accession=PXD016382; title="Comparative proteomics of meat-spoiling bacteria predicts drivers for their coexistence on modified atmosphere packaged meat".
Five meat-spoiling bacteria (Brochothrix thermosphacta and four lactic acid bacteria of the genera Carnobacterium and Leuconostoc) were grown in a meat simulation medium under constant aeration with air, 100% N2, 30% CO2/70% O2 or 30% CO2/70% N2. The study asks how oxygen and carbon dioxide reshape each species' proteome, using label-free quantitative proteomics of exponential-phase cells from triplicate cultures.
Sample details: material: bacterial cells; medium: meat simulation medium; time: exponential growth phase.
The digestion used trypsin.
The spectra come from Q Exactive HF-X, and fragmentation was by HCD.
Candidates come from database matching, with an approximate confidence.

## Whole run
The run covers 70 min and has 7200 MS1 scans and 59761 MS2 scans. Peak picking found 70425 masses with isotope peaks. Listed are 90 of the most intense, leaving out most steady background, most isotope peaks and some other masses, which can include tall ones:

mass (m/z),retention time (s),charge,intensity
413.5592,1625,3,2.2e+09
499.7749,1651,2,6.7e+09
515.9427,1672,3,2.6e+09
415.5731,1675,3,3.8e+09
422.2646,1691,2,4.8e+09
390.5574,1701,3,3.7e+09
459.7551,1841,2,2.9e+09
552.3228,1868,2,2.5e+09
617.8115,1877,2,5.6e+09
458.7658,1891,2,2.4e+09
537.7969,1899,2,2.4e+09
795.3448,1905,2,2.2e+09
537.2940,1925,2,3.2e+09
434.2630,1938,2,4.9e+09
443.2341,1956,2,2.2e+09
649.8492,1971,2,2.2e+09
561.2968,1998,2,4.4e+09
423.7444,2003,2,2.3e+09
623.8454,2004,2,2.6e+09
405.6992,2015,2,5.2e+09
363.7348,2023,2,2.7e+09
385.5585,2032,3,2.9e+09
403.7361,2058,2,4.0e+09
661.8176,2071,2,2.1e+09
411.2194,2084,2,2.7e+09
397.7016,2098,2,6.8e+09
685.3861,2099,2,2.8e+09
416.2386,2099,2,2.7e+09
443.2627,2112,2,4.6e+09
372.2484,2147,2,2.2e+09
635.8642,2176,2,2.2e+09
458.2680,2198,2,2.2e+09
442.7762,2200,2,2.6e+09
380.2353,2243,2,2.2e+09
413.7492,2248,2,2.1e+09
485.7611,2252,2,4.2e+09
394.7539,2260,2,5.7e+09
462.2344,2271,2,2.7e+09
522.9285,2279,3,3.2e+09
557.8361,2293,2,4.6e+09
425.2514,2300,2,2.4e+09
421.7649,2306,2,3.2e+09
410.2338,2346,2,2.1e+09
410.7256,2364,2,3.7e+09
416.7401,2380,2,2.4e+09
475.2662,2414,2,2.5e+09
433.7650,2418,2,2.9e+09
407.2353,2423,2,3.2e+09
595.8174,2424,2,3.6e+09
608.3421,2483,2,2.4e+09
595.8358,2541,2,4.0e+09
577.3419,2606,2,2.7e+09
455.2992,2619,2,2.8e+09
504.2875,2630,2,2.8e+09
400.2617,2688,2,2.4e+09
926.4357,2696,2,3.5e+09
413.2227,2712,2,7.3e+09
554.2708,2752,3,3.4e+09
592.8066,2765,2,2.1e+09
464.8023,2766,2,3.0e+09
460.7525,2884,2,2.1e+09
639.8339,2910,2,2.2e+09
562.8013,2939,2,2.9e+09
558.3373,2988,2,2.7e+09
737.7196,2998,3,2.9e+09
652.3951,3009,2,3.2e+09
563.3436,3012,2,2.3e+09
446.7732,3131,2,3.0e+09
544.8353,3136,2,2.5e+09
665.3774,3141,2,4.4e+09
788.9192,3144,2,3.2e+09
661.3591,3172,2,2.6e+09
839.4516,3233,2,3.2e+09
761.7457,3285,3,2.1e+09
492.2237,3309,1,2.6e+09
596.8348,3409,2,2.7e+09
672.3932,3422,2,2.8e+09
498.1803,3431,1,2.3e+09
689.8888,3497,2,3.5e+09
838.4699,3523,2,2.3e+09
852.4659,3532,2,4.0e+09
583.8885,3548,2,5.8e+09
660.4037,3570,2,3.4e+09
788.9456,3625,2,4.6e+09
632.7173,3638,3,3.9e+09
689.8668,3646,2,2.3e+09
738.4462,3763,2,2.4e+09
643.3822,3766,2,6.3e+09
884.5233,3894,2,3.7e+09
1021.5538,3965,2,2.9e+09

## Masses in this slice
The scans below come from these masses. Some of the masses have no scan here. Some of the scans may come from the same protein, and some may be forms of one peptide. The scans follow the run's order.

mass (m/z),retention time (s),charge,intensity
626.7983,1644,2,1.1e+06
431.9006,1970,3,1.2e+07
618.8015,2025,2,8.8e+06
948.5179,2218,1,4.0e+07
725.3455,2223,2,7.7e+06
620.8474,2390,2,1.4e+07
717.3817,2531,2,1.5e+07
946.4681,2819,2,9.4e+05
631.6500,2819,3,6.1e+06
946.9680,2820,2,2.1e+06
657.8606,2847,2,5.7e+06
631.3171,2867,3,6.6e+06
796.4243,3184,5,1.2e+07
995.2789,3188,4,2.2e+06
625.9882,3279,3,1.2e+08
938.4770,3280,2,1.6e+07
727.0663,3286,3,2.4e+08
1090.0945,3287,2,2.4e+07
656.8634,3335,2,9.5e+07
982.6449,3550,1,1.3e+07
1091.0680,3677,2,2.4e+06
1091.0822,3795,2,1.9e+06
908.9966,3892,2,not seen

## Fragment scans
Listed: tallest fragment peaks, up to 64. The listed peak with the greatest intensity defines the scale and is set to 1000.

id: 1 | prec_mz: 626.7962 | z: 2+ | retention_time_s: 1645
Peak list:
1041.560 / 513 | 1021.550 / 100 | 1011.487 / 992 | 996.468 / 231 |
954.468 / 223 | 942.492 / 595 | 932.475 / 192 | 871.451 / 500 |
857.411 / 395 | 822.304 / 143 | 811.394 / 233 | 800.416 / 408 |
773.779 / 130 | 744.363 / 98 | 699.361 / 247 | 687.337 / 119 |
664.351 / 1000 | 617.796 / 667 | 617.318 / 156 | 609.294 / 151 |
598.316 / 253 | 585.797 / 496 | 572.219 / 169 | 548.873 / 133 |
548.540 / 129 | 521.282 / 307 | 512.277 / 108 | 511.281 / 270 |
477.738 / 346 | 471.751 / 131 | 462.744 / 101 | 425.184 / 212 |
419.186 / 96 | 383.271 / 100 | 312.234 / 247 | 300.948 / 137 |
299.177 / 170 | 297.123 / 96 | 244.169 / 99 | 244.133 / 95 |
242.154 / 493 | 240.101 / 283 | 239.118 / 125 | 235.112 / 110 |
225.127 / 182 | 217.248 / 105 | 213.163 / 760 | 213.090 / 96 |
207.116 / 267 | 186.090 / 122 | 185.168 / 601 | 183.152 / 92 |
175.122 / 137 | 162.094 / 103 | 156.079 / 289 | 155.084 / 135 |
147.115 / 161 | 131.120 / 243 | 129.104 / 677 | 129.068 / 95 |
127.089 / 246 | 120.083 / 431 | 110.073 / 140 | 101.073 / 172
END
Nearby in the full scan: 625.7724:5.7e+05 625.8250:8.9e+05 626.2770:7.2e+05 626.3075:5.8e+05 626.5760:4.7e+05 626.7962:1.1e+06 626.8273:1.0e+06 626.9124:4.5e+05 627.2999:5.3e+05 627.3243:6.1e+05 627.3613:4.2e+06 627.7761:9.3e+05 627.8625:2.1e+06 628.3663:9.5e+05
Peptide matches: {"QQGQM[Oxidation]PGSTFR": "very likely"}
Interpreted peaks: 101.073 a1, 120.083 immonium F, 175.122 y1, 239.118 b2-18, 240.101 b2-17, 297.123 b3-17, 425.184 b4-17, 572.219 b5-17, 617.796 prec-18^2, 664.351 y6, 996.468 y9

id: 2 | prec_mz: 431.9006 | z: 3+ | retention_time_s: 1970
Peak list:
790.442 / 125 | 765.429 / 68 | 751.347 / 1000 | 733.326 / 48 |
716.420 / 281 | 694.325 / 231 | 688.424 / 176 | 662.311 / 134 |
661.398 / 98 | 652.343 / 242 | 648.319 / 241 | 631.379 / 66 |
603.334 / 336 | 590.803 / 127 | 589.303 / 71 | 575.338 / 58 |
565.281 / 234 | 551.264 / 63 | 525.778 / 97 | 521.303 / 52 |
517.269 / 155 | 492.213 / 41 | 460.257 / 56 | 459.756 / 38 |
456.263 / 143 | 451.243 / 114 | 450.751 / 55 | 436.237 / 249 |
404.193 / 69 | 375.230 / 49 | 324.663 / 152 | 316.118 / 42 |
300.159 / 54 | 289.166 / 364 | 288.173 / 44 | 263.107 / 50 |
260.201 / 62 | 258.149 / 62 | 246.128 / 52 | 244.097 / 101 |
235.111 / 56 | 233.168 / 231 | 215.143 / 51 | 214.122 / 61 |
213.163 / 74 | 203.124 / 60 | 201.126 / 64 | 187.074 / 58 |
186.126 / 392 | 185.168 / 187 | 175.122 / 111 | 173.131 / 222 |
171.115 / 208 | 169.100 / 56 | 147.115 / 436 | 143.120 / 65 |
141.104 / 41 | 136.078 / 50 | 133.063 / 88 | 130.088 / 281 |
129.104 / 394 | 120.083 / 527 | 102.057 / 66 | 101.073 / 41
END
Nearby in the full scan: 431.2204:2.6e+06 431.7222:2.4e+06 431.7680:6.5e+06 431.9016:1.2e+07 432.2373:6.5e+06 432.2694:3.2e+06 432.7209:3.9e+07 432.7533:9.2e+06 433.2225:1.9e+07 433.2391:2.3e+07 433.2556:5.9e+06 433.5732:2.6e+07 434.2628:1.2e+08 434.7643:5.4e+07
Peptide matches: {"LFDQESAKVEK": "near certain"}
Interpreted peaks: 101.073 immonium Q, 102.057 immonium E, 120.083 immonium F, 129.104 y1-18, 130.088 y1-17, 147.115 y1, 233.168 a2, 258.149 y2-18, 375.230 y3, 450.751 y8-18^2, 451.243 y8-17^2, 459.756 y8^2, 517.269 y9^2, 590.803 y10^2, 661.398 y6, 790.442 y7

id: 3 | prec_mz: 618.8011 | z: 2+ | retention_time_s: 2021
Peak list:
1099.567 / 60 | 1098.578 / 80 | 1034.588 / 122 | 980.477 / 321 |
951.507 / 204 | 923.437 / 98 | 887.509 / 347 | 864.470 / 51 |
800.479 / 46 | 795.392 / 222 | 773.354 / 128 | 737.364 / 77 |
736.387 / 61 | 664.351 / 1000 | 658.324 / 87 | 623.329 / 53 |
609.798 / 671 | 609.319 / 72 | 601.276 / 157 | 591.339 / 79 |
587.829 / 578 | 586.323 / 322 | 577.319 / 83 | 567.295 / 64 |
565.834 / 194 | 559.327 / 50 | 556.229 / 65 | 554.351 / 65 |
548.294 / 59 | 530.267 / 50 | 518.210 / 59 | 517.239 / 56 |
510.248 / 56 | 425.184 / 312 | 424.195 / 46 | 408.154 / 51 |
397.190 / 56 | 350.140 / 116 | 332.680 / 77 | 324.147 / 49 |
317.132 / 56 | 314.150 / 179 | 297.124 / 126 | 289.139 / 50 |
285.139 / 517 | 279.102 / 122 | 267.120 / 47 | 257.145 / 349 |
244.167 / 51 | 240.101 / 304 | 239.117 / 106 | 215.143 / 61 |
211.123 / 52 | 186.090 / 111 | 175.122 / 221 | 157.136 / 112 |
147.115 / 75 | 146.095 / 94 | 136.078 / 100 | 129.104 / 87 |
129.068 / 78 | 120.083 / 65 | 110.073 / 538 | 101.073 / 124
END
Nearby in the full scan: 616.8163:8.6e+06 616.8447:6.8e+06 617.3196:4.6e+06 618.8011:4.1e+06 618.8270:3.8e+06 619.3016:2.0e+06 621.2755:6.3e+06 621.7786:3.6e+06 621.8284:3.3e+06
Against scan 1, this peptide measures about 15.99 Da lighter. Recurring here: that scan's y1 and y6. Moved by the same mass: scan 1's y9 to 980.477.
Peptide matches: {"QQGQMPGSTFR": "near certain"}
Interpreted peaks: 101.073 a1, 120.083 immonium F, 175.122 y1, 186.090 QG internal, 239.117 b2-18, 240.101 b2-17, 297.124 b3-17, 314.150 b3, 317.132 GQM internal, 332.680 y6^2, 424.195 b4-18, 425.184 b4-17, 556.229 b5-17, 567.295 y5, 609.798 prec-18^2, 664.351 y6, 795.392 y7, 980.477 y9

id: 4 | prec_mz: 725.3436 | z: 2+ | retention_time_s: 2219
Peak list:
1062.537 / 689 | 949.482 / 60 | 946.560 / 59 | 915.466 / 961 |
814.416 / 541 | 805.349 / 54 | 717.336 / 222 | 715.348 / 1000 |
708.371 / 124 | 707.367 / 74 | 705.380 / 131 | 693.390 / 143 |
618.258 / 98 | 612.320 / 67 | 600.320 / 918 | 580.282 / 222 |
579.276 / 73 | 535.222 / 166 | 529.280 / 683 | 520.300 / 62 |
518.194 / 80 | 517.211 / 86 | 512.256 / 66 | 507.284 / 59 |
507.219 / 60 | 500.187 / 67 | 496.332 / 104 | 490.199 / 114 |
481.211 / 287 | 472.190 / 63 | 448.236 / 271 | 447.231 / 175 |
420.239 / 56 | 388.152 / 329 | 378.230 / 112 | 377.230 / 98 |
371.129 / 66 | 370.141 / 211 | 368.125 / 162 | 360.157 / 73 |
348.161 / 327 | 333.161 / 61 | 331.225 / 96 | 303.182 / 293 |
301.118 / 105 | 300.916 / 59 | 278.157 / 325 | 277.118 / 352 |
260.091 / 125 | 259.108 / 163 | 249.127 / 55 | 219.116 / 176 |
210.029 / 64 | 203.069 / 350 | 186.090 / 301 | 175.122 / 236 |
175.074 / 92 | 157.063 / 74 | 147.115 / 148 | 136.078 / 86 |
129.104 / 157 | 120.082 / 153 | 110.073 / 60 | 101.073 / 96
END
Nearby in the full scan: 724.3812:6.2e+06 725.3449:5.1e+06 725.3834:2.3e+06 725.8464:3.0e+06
Peptide matches: {"SDGQFTVDAPEQR": "near certain"}
Interpreted peaks: 101.073 immonium Q, 120.082 immonium F, 175.074 a2, 175.122 y1, 186.090 GQ internal, 203.069 b2, 249.127 FT internal, 260.091 b3, 301.118 DGQ internal, 303.182 y2, 333.161 GQF internal, 360.157 a4, 370.141 b4-18, 371.129 b4-17, 388.152 b4, 512.256 y4-17, 517.211 b5-18, 518.194 b5-17, 529.280 y4, 535.222 b5, 600.320 y5, 618.258 b6-18, 715.348 y6, 717.336 b7-18, 814.416 y7, 915.466 y8, 1062.537 y9

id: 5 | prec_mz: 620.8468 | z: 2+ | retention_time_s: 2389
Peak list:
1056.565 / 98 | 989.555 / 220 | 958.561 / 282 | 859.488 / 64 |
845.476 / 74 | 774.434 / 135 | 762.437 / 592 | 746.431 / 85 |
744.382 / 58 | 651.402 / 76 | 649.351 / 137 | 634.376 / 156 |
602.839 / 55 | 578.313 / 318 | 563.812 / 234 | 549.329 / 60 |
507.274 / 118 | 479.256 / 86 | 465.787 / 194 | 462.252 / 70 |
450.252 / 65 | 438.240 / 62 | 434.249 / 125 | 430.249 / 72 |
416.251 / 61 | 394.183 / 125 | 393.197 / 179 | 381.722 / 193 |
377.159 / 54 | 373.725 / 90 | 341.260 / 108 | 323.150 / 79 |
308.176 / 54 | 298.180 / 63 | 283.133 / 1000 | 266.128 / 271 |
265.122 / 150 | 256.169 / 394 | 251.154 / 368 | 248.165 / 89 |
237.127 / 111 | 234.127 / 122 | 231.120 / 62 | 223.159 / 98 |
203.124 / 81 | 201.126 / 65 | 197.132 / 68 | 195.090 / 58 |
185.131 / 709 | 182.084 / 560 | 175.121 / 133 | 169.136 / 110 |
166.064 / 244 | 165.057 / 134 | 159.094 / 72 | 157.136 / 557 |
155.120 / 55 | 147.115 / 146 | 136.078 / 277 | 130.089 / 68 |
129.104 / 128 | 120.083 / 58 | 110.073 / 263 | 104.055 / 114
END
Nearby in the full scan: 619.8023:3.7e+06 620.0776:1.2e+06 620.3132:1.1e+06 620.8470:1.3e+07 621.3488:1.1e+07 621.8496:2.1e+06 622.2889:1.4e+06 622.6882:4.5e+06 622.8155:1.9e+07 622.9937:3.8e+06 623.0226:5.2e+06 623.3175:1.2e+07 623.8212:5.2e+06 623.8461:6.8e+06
Peptide matches: {"LAAIQHQPVTY": "near certain"}
Interpreted peaks: 110.073 immonium H, 136.078 immonium Y, 157.136 a2, 169.136 PV-28 internal, 182.084 y1, 185.131 b2, 197.132 PV internal, 201.126 VT internal, 256.169 b3, 265.122 y2-18, 266.128 QH internal, 283.133 y2, 298.180 PVT internal, 381.722 b7^2, 430.249 b8^2, 450.252 AIQH internal, 462.252 HQPV internal, 479.256 y4, 507.274 IQHQ internal, 634.376 b6, 744.382 y6, 762.437 b7, 859.488 b8, 958.561 b9, 1056.565 y9

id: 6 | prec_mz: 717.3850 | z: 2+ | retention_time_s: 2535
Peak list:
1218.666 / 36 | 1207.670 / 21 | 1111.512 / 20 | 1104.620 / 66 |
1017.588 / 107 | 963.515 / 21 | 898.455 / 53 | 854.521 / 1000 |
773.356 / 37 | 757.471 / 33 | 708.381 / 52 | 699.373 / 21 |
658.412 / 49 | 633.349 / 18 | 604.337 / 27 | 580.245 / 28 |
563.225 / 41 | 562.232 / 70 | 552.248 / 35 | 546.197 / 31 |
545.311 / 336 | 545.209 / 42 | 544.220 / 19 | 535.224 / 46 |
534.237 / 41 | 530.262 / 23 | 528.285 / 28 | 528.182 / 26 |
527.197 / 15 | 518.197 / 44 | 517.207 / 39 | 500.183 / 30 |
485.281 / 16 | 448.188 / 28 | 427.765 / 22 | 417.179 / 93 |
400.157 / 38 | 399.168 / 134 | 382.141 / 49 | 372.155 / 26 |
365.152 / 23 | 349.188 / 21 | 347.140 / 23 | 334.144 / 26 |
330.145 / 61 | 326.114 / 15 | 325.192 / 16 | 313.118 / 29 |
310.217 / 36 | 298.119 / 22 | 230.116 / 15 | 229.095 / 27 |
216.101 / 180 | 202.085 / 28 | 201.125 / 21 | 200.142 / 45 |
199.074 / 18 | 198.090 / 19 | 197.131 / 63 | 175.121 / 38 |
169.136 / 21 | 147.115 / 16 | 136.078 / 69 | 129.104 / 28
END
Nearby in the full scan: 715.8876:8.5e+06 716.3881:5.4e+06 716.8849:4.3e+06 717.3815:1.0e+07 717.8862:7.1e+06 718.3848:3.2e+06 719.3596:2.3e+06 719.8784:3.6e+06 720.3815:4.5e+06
Peptide matches: {"TNNSYPVIPVSSR": "near certain"}
Interpreted peaks: 136.078 immonium Y, 169.136 PV-28 internal, 175.121 y1, 197.131 PV internal, 198.090 b2-18, 199.074 b2-17, 202.085 NS internal, 216.101 b2, 229.095 NN internal, 310.217 PVI internal, 313.118 b3-17, 330.145 b3, 347.140 NSY-18 internal, 349.188 y3, 365.152 NSY internal, 399.168 b4-18, 417.179 b4, 427.765 y8^2, 528.285 y5-17, 545.311 y5, 552.248 a5, 562.232 b5-18, 580.245 b5, 708.381 prec-18^2, 757.471 y7, 854.521 y8, 1017.588 y9, 1104.620 y10, 1218.666 y11

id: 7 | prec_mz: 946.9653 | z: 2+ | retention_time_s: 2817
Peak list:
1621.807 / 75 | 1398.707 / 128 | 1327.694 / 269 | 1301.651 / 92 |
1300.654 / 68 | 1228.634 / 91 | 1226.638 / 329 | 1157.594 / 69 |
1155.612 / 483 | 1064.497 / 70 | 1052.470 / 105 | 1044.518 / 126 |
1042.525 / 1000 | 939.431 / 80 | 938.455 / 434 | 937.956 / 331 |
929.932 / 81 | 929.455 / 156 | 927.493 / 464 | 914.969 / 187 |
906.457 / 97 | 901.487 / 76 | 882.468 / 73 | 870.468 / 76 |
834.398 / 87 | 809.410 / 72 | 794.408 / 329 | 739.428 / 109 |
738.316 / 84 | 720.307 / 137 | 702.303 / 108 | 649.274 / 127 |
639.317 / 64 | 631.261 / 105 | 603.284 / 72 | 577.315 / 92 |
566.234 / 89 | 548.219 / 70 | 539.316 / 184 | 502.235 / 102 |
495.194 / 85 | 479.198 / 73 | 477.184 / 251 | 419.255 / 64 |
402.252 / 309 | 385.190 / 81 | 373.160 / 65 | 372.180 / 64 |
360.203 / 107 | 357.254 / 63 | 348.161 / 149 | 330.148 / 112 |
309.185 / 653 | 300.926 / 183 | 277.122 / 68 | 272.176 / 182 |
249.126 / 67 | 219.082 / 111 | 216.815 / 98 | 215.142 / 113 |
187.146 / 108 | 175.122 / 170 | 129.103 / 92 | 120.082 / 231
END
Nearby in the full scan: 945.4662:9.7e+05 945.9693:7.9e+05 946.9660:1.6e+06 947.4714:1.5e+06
Peptide matches: {"EFAM[Oxidation]ATALN[Deamidated]GMSLHGGLR": "near certain"}
Interpreted peaks: 120.082 immonium F, 175.122 y1, 219.082 AM[Oxidation] internal, 249.126 a2, 277.122 b2, 330.148 b3-18, 348.161 b3, 402.252 y4, 477.184 b4-18, 495.194 b4, 502.235 b5-64, 539.316 y5, 548.219 b5-18, 566.234 b5, 603.284 b6-64, 649.274 b6-18, 720.307 b7-18, 738.316 b7, 739.428 y7, 870.468 y8, 914.969 prec-64^2, 927.493 y9, 937.956 prec-18^2, 938.455 prec-17^2, 1042.525 y10, 1155.612 y11, 1226.638 y12, 1327.694 y13, 1398.707 y14

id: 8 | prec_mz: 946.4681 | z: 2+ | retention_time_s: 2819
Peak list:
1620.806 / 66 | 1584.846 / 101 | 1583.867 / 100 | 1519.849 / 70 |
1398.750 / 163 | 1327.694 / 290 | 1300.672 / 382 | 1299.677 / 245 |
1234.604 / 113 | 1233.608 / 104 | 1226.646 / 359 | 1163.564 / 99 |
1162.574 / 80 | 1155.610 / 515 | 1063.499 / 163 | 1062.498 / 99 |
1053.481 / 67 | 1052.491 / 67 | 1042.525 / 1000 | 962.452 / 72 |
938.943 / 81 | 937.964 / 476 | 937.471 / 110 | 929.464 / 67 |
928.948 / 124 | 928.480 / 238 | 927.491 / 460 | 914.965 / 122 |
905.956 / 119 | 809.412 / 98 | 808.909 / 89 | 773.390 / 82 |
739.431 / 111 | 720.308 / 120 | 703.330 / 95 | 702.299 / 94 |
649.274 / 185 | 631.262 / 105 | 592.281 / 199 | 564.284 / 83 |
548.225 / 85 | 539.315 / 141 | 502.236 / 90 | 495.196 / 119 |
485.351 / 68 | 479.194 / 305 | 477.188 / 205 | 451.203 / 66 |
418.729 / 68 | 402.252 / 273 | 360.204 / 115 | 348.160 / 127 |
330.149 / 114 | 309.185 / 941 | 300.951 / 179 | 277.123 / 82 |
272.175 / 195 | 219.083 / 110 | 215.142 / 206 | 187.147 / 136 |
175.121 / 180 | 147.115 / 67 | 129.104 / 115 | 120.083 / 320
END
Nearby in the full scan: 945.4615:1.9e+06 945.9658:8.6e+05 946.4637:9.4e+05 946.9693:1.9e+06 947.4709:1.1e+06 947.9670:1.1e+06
Against scan 7, the neutral mass is about 0.99 Da lighter. Shared peaks include scan 7's b2, b3, b4, y1, y4, y5, y7 and y9.
Peptide matches: {"EFAM[Oxidation]ATALNGMSLHGGLR": "very likely"}
Interpreted peaks: 120.083 immonium F, 175.121 y1, 277.123 b2, 330.149 b3-18, 348.160 b3, 402.252 y4, 477.188 b4-18, 495.196 b4, 502.236 b5-64, 539.315 y5, 548.225 b5-18, 649.274 b6-18, 720.308 b7-18, 739.431 y7, 927.491 y9, 937.471 prec-18^2, 937.964 prec-17^2

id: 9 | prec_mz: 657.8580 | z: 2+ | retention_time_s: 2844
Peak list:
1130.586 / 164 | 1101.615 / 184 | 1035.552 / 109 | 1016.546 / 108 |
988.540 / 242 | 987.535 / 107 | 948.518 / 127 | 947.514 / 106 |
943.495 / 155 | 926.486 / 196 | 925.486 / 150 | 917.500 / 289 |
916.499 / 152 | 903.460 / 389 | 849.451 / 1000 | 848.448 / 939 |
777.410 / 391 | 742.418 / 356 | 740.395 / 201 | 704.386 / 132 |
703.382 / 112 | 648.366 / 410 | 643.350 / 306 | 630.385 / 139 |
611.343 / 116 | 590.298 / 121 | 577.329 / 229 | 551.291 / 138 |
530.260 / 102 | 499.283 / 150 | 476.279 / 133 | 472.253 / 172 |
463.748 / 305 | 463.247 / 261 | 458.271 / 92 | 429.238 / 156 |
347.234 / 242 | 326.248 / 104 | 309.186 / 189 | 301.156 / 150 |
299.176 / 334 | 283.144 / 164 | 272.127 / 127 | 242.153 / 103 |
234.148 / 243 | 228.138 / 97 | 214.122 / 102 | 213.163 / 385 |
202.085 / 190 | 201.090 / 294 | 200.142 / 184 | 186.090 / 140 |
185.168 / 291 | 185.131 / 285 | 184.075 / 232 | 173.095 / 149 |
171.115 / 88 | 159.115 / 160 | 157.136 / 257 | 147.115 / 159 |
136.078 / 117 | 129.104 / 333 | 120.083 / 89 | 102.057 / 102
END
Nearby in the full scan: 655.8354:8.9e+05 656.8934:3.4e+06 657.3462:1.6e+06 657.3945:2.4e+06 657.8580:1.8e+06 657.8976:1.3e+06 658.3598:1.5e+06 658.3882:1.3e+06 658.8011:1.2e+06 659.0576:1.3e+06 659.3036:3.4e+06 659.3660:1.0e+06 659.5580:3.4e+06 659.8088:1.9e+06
Peptide matches: {"LANLYEYSITK": "near certain"}
Interpreted peaks: 102.057 immonium E, 129.104 y1-18, 136.078 immonium Y, 147.115 y1, 157.136 a2, 185.131 b2, 299.176 b3, 611.343 y5, 740.395 y6, 903.460 y7, 1016.546 y8, 1130.586 y9
Further peaks fit a co-eluting peptide: VLLAGGVIGQETR/2 at m/z 656.89, with 213.163 b2, 326.248 b3, 590.298 y5, 703.382 y6, 916.499 y9, 987.535 y10

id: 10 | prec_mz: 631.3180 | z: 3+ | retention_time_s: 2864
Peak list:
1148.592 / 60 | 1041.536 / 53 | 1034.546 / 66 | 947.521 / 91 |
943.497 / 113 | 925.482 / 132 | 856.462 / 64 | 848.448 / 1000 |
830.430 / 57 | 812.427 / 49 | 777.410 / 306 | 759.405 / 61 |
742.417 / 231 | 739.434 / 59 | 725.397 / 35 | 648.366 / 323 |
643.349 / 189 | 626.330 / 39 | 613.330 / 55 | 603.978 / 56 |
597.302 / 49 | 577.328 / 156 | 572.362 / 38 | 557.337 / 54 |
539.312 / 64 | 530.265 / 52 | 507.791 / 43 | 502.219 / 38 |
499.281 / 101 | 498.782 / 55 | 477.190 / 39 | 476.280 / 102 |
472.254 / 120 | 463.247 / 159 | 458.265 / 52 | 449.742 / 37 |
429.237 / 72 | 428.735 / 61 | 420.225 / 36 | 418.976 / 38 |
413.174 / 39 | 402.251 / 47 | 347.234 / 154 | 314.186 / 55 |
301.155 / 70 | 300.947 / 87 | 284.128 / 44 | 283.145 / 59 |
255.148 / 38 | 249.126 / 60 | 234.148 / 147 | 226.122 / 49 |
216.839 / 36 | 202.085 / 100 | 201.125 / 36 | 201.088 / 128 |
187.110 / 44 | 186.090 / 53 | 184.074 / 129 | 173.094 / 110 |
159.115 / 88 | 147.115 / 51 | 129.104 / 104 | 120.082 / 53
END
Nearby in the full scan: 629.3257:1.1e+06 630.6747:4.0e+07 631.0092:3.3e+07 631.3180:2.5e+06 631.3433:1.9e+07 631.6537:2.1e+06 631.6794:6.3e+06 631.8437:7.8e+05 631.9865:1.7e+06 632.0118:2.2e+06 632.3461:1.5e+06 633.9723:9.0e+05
The same neutral mass as scan 8, at another charge. Shared peaks include scan 8's y4, y5 and y7.
Peptide matches: {"EFAM[Oxidation]ATALNGMSLHGGLR": "very likely"}
Interpreted peaks: 120.082 immonium F, 249.126 a2, 402.251 y4, 477.190 b4-18, 539.312 y5, 613.330 y12^2, 739.434 y7, 1041.536 y10
Further peaks fit a co-eluting peptide: ANKTDLVNSVAEATELSK/3 at m/z 630.67, with 147.115 y1, 186.090 b2, 234.148 y2, 314.186 b3, 347.234 y3, 476.280 y4, 530.265 b5, 577.328 y5, 643.349 b6, 648.366 y6, 742.417 b7, 777.410 y7, 848.448 y8, 856.462 b8, 943.497 b9, 947.521 y9, 1034.546 y10, 1148.592 y11

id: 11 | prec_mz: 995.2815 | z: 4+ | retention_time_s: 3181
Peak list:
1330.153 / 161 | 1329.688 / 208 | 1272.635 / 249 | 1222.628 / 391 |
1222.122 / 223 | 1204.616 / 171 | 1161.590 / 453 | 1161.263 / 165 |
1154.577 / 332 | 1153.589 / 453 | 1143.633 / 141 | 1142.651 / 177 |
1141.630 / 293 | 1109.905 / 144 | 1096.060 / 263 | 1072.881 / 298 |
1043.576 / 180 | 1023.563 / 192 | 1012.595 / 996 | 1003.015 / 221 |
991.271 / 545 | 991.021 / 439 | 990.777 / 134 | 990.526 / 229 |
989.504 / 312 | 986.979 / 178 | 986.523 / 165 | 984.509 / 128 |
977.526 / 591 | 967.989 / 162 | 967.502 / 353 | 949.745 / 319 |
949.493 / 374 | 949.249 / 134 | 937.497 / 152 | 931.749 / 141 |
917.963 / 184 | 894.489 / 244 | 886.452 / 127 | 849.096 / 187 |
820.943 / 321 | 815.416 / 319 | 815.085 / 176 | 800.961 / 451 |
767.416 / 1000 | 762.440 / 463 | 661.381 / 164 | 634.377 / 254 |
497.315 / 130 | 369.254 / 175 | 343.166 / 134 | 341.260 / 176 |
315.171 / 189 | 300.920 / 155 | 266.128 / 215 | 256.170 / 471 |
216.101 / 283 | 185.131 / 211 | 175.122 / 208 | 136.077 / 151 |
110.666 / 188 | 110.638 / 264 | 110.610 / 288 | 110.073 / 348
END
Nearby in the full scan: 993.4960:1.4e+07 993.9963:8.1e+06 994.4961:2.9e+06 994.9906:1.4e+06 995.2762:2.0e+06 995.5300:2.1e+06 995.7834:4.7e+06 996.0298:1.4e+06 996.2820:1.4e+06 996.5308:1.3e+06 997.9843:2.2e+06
Against scan 5, the neutral mass is about 2737.42 Da heavier. The peaks in common include that scan's b2, b3, b6 and b7.
Peptide matches: {"LAAIQHQPVTYVLTHDSVAVGEDGPTHEPVEQLASLR": "very likely"}
Interpreted peaks: 110.073 immonium H, 136.077 immonium Y, 175.122 y1, 185.131 b2, 256.170 b3, 266.128 QH internal, 341.260 a4, 369.254 b4, 497.315 b5, 634.377 b6, 661.381 b12^2, 762.440 b7, 767.416 y14^2, 815.085 y23^3, 815.416 y23^3 13C, 886.452 y25^3, 894.489 b16^2, 917.963 y17^2, 949.249 y35^4, 949.493 y35^4 13C, 949.745 y35^4 13C2, 967.502 y18^2, 989.504 b28^3, 990.777 prec-18^4, 991.021 prec-17^4, 991.271 prec-17^4 13C, 1003.015 y19^2, 1012.595 y9, 1072.881 y30^3, 1096.060 y21^2, 1141.630 y10, 1153.589 y22^2, 1161.263 y32^3, 1161.590 y32^3 13C, 1222.122 y23^2, 1222.628 y23^2 13C, 1272.635 y24^2

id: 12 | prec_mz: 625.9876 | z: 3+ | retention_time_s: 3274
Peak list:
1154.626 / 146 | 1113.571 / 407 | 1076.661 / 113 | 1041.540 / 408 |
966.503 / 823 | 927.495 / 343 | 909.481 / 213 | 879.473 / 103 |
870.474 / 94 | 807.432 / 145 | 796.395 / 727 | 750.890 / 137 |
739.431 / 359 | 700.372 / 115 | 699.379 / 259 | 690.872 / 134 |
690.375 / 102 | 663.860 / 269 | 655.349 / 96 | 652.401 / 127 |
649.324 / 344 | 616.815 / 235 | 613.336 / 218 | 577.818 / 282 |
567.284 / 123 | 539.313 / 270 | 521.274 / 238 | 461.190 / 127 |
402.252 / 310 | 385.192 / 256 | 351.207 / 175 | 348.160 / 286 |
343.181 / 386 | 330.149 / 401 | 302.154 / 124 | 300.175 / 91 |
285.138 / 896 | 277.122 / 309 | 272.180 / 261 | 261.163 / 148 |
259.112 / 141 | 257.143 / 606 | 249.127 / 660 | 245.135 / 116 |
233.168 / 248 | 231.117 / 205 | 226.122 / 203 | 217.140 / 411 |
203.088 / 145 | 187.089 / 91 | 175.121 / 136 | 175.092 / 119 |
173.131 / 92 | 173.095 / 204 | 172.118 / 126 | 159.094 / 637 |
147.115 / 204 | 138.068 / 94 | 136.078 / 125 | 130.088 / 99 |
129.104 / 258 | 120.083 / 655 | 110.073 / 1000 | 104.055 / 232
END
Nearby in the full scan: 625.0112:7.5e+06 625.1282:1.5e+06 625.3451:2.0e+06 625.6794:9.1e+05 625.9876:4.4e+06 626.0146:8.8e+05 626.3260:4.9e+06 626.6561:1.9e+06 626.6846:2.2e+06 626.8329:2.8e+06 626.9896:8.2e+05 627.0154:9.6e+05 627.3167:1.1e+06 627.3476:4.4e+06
Against scan 8, the neutral mass is about 15.98 Da lighter. Shared peaks include scan 8's b2, b3, y1, y4, y5, y7 and y9.
Peptide matches: {"EFAMATALNGMSLHGGLR": "near certain"}
Interpreted peaks: 104.055 immonium M, 110.073 immonium H, 120.083 immonium F, 173.095 AT internal, 175.092 AM-28 internal, 175.121 y1, 203.088 AM internal, 249.127 a2, 259.112 b2-18, 277.122 b2, 330.149 b3-18, 348.160 b3, 402.252 y4, 461.190 b4-18, 521.274 y10^2, 539.313 y5, 577.818 y11^2, 613.336 y12^2, 652.401 y6, 655.349 y13-17^2, 663.860 y13^2, 690.375 y14-18^2, 690.872 y14-17^2, 699.379 y14^2, 739.431 y7, 870.474 y8, 909.481 y9-18, 927.495 y9, 1041.540 y10, 1154.626 y11

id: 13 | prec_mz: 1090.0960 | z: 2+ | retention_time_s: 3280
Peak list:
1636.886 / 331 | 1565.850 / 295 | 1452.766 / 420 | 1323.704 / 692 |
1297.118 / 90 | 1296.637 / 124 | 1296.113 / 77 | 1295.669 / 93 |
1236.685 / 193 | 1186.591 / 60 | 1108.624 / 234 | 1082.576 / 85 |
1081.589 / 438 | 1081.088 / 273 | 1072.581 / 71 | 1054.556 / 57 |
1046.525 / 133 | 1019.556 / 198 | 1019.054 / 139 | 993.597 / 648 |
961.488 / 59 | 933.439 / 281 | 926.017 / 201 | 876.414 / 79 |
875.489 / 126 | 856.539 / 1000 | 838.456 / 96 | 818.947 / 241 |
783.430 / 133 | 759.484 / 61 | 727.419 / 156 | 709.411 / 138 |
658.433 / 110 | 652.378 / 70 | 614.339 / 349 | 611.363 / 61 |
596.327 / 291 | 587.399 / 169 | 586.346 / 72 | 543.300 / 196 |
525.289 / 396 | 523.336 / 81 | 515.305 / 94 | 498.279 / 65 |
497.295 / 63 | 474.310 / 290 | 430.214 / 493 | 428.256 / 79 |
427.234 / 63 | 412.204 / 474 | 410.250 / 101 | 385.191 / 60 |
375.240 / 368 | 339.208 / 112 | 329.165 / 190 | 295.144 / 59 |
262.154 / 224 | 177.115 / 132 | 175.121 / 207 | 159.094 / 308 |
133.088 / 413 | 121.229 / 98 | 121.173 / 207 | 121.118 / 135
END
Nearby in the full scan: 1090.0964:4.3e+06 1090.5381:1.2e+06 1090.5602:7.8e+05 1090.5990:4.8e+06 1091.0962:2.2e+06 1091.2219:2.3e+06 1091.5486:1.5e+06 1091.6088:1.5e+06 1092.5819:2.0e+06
Peptide matches: {"AAWTIALESQDHPTALVLSR": "near certain"}
Interpreted peaks: 159.094 immonium W, 175.121 y1, 262.154 y2, 329.165 b3, 375.240 y3, 412.204 b4-18, 430.214 b4, 474.310 y4, 515.305 a5, 525.289 b5-18, 543.300 b5, 586.346 a6, 587.399 y5, 596.327 b6-18, 614.339 b6, 658.433 y6, 709.411 b7-18, 727.419 b7, 759.484 y7, 783.430 y14^2, 818.947 y15^2, 838.456 b8-18, 856.539 y8, 875.489 y16^2, 926.017 y17^2, 993.597 y9, 1019.054 y18^2, 1019.556 y18^2 13C, 1081.088 prec-18^2, 1081.589 prec-17^2, 1108.624 y10, 1186.591 b11, 1236.685 y11, 1452.766 y13, 1565.850 y14, 1636.886 y15

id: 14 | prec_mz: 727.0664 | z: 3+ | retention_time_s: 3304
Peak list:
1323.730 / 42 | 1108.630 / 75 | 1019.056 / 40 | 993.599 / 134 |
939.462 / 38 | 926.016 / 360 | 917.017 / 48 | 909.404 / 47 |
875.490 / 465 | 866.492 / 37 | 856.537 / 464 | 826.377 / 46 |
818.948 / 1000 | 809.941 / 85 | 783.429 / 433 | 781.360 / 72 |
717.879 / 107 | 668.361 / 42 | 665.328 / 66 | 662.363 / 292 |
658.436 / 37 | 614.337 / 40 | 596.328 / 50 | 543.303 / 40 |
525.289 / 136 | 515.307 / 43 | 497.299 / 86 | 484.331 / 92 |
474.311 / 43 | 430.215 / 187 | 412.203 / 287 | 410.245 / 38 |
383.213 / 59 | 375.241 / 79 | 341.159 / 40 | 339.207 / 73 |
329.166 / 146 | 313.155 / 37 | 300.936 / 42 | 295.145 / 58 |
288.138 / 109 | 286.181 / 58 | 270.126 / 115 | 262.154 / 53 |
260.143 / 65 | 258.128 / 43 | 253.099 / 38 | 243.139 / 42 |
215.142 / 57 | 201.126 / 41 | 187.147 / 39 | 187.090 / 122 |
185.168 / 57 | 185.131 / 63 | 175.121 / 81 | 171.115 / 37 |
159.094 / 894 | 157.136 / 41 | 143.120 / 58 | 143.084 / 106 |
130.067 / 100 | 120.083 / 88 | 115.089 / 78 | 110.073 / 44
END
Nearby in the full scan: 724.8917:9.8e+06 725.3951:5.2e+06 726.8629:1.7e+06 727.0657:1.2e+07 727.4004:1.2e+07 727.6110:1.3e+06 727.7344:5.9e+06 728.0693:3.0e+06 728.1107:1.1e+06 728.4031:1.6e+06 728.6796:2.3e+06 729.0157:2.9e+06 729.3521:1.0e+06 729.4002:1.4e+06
Same neutral mass as scan 13, in a different charge state and at about the same time. Shared peaks include scan 13's y8, y9, y10, y14^2, y15^2, y16^2, y17^2 and y18^2.
Peptide matches: {"AAWTIALESQDHPTALVLSR": "near certain"}
Interpreted peaks: 110.073 immonium H, 115.089 a2, 143.084 b2, 157.136 IA-28 internal, 159.094 immonium W, 175.121 y1, 185.131 IA internal, 187.147 TI-28 internal, 201.126 LS internal, 215.142 TI internal, 243.139 LE internal, 258.128 AW internal, 260.143 WT-28 internal, 262.154 y2, 270.126 WT-18 internal, 286.181 TIA internal, 288.138 WT internal, 329.166 b3, 375.241 y3, 412.203 b4-18, 430.215 b4, 474.311 y4, 497.299 y9^2, 515.307 a5, 525.289 b5-18, 543.303 b5, 596.328 b6-18, 614.337 b6, 658.436 y6, 662.363 y12^2, 717.879 y13-18^2, 783.429 y14^2, 809.941 y15-18^2, 818.948 y15^2, 856.537 y8, 866.492 y16-18^2, 875.490 y16^2, 917.017 y17-18^2, 926.016 y17^2, 993.599 y9, 1019.056 y18^2, 1108.630 y10, 1323.730 y12

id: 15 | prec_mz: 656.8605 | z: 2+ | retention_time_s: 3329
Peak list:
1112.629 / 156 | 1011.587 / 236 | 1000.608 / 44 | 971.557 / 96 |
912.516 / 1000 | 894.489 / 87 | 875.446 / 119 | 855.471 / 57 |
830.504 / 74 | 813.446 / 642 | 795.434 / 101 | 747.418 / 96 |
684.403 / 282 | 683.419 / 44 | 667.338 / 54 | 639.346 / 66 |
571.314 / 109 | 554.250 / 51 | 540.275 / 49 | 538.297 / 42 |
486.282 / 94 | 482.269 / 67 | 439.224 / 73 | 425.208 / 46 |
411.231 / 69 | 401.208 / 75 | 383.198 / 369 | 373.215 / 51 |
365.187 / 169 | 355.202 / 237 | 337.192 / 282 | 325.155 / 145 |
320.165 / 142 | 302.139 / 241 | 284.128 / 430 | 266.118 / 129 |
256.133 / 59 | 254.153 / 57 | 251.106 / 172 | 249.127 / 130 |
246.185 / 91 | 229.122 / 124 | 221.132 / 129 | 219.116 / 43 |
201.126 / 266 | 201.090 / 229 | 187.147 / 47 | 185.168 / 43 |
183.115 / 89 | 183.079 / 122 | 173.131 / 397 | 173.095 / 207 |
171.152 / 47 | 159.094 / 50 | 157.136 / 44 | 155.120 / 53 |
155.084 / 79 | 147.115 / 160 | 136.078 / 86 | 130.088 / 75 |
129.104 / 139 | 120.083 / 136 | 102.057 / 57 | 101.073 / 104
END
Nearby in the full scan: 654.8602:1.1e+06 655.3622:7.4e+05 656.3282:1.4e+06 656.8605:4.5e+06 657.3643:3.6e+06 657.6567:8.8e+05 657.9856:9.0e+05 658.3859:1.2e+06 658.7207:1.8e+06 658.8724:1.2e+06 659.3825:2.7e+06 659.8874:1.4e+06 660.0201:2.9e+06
Peptide matches: {"TFAVFPIGSVM[Oxidation]K": "very likely"}
Interpreted peaks: 120.083 immonium F, 129.104 y1-18, 130.088 y1-17, 147.115 y1, 221.132 a2, 249.127 b2, 320.165 b3, 683.419 y7-64, 747.418 y7, 894.489 y8

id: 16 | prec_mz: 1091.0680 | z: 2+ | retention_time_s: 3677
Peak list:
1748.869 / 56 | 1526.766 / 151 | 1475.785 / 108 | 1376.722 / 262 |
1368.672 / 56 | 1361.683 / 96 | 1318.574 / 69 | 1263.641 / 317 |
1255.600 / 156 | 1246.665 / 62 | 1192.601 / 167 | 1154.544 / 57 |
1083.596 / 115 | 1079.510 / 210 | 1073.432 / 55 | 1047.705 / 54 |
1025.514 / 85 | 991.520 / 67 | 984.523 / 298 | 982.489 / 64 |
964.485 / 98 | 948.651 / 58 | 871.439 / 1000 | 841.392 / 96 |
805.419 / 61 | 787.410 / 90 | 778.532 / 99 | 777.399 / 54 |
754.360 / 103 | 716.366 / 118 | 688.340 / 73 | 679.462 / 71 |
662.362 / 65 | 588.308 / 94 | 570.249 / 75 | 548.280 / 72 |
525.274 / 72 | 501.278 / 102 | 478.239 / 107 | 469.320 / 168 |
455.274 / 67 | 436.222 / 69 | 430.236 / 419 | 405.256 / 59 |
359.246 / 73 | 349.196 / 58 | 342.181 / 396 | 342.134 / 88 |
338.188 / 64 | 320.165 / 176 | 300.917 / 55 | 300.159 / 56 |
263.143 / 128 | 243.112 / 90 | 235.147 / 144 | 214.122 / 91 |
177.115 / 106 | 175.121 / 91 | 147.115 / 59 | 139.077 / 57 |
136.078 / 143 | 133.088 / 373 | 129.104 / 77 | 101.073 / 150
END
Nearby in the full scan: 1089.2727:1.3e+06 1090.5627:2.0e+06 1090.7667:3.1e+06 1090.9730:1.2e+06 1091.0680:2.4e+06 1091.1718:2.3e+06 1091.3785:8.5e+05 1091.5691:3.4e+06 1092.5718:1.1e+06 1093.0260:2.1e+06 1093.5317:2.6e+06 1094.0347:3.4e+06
Peptide matches: {"YVGLDGTVIAIDTFGASAPGEK": "very likely"}
Interpreted peaks: 129.104 y1-18, 136.078 immonium Y, 147.115 y1, 235.147 a2, 263.143 b2, 300.159 AID internal, 320.165 b3, 430.236 y4, 501.278 y5, 548.280 b5, 588.308 y6, 688.340 b7-18, 716.366 y8, 787.410 b8-18, 805.419 b8, 964.485 y10, 1079.510 y11, 1192.601 y12, 1263.641 y13, 1376.722 y14, 1475.785 y15

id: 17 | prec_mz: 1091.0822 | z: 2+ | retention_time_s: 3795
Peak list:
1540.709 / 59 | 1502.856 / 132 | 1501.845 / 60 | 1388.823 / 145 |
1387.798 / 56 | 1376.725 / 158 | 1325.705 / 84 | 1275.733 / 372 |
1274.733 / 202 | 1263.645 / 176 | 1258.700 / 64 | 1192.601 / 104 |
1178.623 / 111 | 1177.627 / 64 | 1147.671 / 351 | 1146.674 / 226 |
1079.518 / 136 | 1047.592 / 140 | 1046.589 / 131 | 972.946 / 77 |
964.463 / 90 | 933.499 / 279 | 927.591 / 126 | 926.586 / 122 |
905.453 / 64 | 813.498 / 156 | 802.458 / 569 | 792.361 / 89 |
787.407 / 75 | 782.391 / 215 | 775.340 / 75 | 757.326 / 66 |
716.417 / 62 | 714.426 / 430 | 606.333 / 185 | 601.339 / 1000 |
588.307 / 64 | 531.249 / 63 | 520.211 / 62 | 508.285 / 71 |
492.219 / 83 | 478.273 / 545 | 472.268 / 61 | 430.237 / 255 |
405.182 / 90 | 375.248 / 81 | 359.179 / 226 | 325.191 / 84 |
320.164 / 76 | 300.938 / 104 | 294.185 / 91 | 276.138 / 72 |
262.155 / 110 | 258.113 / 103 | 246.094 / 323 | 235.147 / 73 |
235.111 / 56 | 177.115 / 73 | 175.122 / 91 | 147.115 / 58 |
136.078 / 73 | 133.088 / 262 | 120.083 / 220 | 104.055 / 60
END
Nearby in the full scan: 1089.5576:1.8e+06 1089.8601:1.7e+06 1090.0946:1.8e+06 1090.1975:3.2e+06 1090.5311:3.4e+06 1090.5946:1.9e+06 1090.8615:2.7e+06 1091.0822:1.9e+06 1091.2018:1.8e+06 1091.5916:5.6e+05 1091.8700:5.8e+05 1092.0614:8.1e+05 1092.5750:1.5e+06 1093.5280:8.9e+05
The same precursor as scan 16, but 2 min later. Recurring here: scan 16's b3, y1, y4, y6, y11, y12, y13 and y14.
Peptide matches: {"YVGLDGTVIAIDTFGASAPGEK": "very likely"}
Interpreted peaks: 120.083 immonium F, 136.078 immonium Y, 147.115 y1, 235.147 a2, 320.164 b3, 430.237 y4, 531.249 y11-18^2, 588.307 y6, 787.407 b8-18, 1079.518 y11, 1192.601 y12, 1263.645 y13, 1376.725 y14

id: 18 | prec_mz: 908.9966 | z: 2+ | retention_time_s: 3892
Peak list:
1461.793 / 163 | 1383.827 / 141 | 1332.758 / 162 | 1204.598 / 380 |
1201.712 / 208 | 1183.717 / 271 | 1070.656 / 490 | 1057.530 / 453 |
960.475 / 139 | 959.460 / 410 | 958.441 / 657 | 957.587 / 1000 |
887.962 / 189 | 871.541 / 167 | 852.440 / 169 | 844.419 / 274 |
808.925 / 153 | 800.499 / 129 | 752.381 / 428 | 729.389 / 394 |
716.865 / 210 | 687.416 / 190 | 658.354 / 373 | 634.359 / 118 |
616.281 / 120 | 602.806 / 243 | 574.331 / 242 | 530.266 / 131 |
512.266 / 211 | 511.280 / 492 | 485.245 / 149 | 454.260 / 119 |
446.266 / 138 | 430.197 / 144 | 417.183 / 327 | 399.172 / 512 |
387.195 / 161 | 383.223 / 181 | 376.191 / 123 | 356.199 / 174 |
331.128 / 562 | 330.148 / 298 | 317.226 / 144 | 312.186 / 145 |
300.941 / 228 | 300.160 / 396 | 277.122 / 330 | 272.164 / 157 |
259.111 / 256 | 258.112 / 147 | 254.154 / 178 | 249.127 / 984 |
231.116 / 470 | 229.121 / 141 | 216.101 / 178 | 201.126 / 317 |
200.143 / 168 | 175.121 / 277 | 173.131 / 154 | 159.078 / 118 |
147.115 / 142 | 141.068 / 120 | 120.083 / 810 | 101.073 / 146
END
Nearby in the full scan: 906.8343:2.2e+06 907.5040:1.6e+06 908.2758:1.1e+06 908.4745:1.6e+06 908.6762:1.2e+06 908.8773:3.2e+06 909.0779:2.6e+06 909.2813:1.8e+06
Peptide matches: {"NLQEMMLPLITTTVGR": "very likely"}
Interpreted peaks: 101.073 immonium Q, 175.121 y1, 200.143 a2, 356.199 b3, 485.245 b4, 616.281 b5, 634.359 y6, 957.587 y9, 1070.656 y10, 1183.717 y11-18, 1201.712 y11, 1332.758 y12, 1461.793 y13

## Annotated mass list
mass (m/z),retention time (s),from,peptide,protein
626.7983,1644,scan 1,QQGQM[Oxidation]PGSTFR,MerR family transcriptional regulator (A0A291C0R1)
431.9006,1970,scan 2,LFDQESAKVEK,GTP-binding protein (A0A1D2LCW5)
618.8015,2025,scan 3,QQGQMPGSTFR,MerR family transcriptional regulator (A0A291C0R1)
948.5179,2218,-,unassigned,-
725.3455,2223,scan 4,SDGQFTVDAPEQR,tkt
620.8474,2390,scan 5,LAAIQHQPVTY,tkt
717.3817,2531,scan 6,TNNSYPVIPVSSR,GTP-binding protein (A0A1D2LCW5)
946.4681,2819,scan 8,EFAM[Oxidation]ATALNGMSLHGGLR,tkt
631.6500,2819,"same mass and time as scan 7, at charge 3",EFAM[Oxidation]ATALN[Deamidated]GMSLHGGLR,tkt
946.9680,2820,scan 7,EFAM[Oxidation]ATALN[Deamidated]GMSLHGGLR,tkt
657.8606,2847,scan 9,LANLYEYSITK,GTP-binding protein (A0A1D2LCW5)
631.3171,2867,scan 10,EFAM[Oxidation]ATALNGMSLHGGLR,tkt
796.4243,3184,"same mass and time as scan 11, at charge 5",LAAIQHQPVTYVLTHDSVAVGEDGPTHEPVEQLASLR,tkt
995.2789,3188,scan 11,LAAIQHQPVTYVLTHDSVAVGEDGPTHEPVEQLASLR,tkt
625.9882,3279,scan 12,EFAMATALNGMSLHGGLR,tkt
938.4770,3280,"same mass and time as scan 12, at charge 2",EFAMATALNGMSLHGGLR,tkt
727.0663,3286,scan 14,AAWTIALESQDHPTALVLSR,tkt
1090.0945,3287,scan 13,AAWTIALESQDHPTALVLSR,tkt
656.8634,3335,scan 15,TFAVFPIGSVM[Oxidation]K,MerR family transcriptional regulator (A0A291C0R1)
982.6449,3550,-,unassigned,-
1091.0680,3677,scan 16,YVGLDGTVIAIDTFGASAPGEK,tkt
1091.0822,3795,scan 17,YVGLDGTVIAIDTFGASAPGEK,tkt
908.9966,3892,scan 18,NLQEMMLPLITTTVGR,GTP-binding protein (A0A1D2LCW5)

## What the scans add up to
- Scans 1, 3 and 15: 2 peptides of MerR family transcriptional regulator (CNY62_12175, A0A291C0R1). These scans cover residues 9-20 and 108-118 of its 119 residues.
- Scans 2, 6, 9 and 18: 4 peptides of GTP-binding protein (CNY62_11355, A0A1D2LCW5). These scans cover residues 12-22, 156-168, 242-252 and 254-269 of its 337 residues.
- Scans 4, 5, 7, 8, 10, 11, 12, 13, 14, 16 and 17: 6 peptides of Transketolase (tkt, A0A1D2K664). These scans cover residues 390-402, 410-427, 446-482, 500-519 and 623-644 of its 663 residues.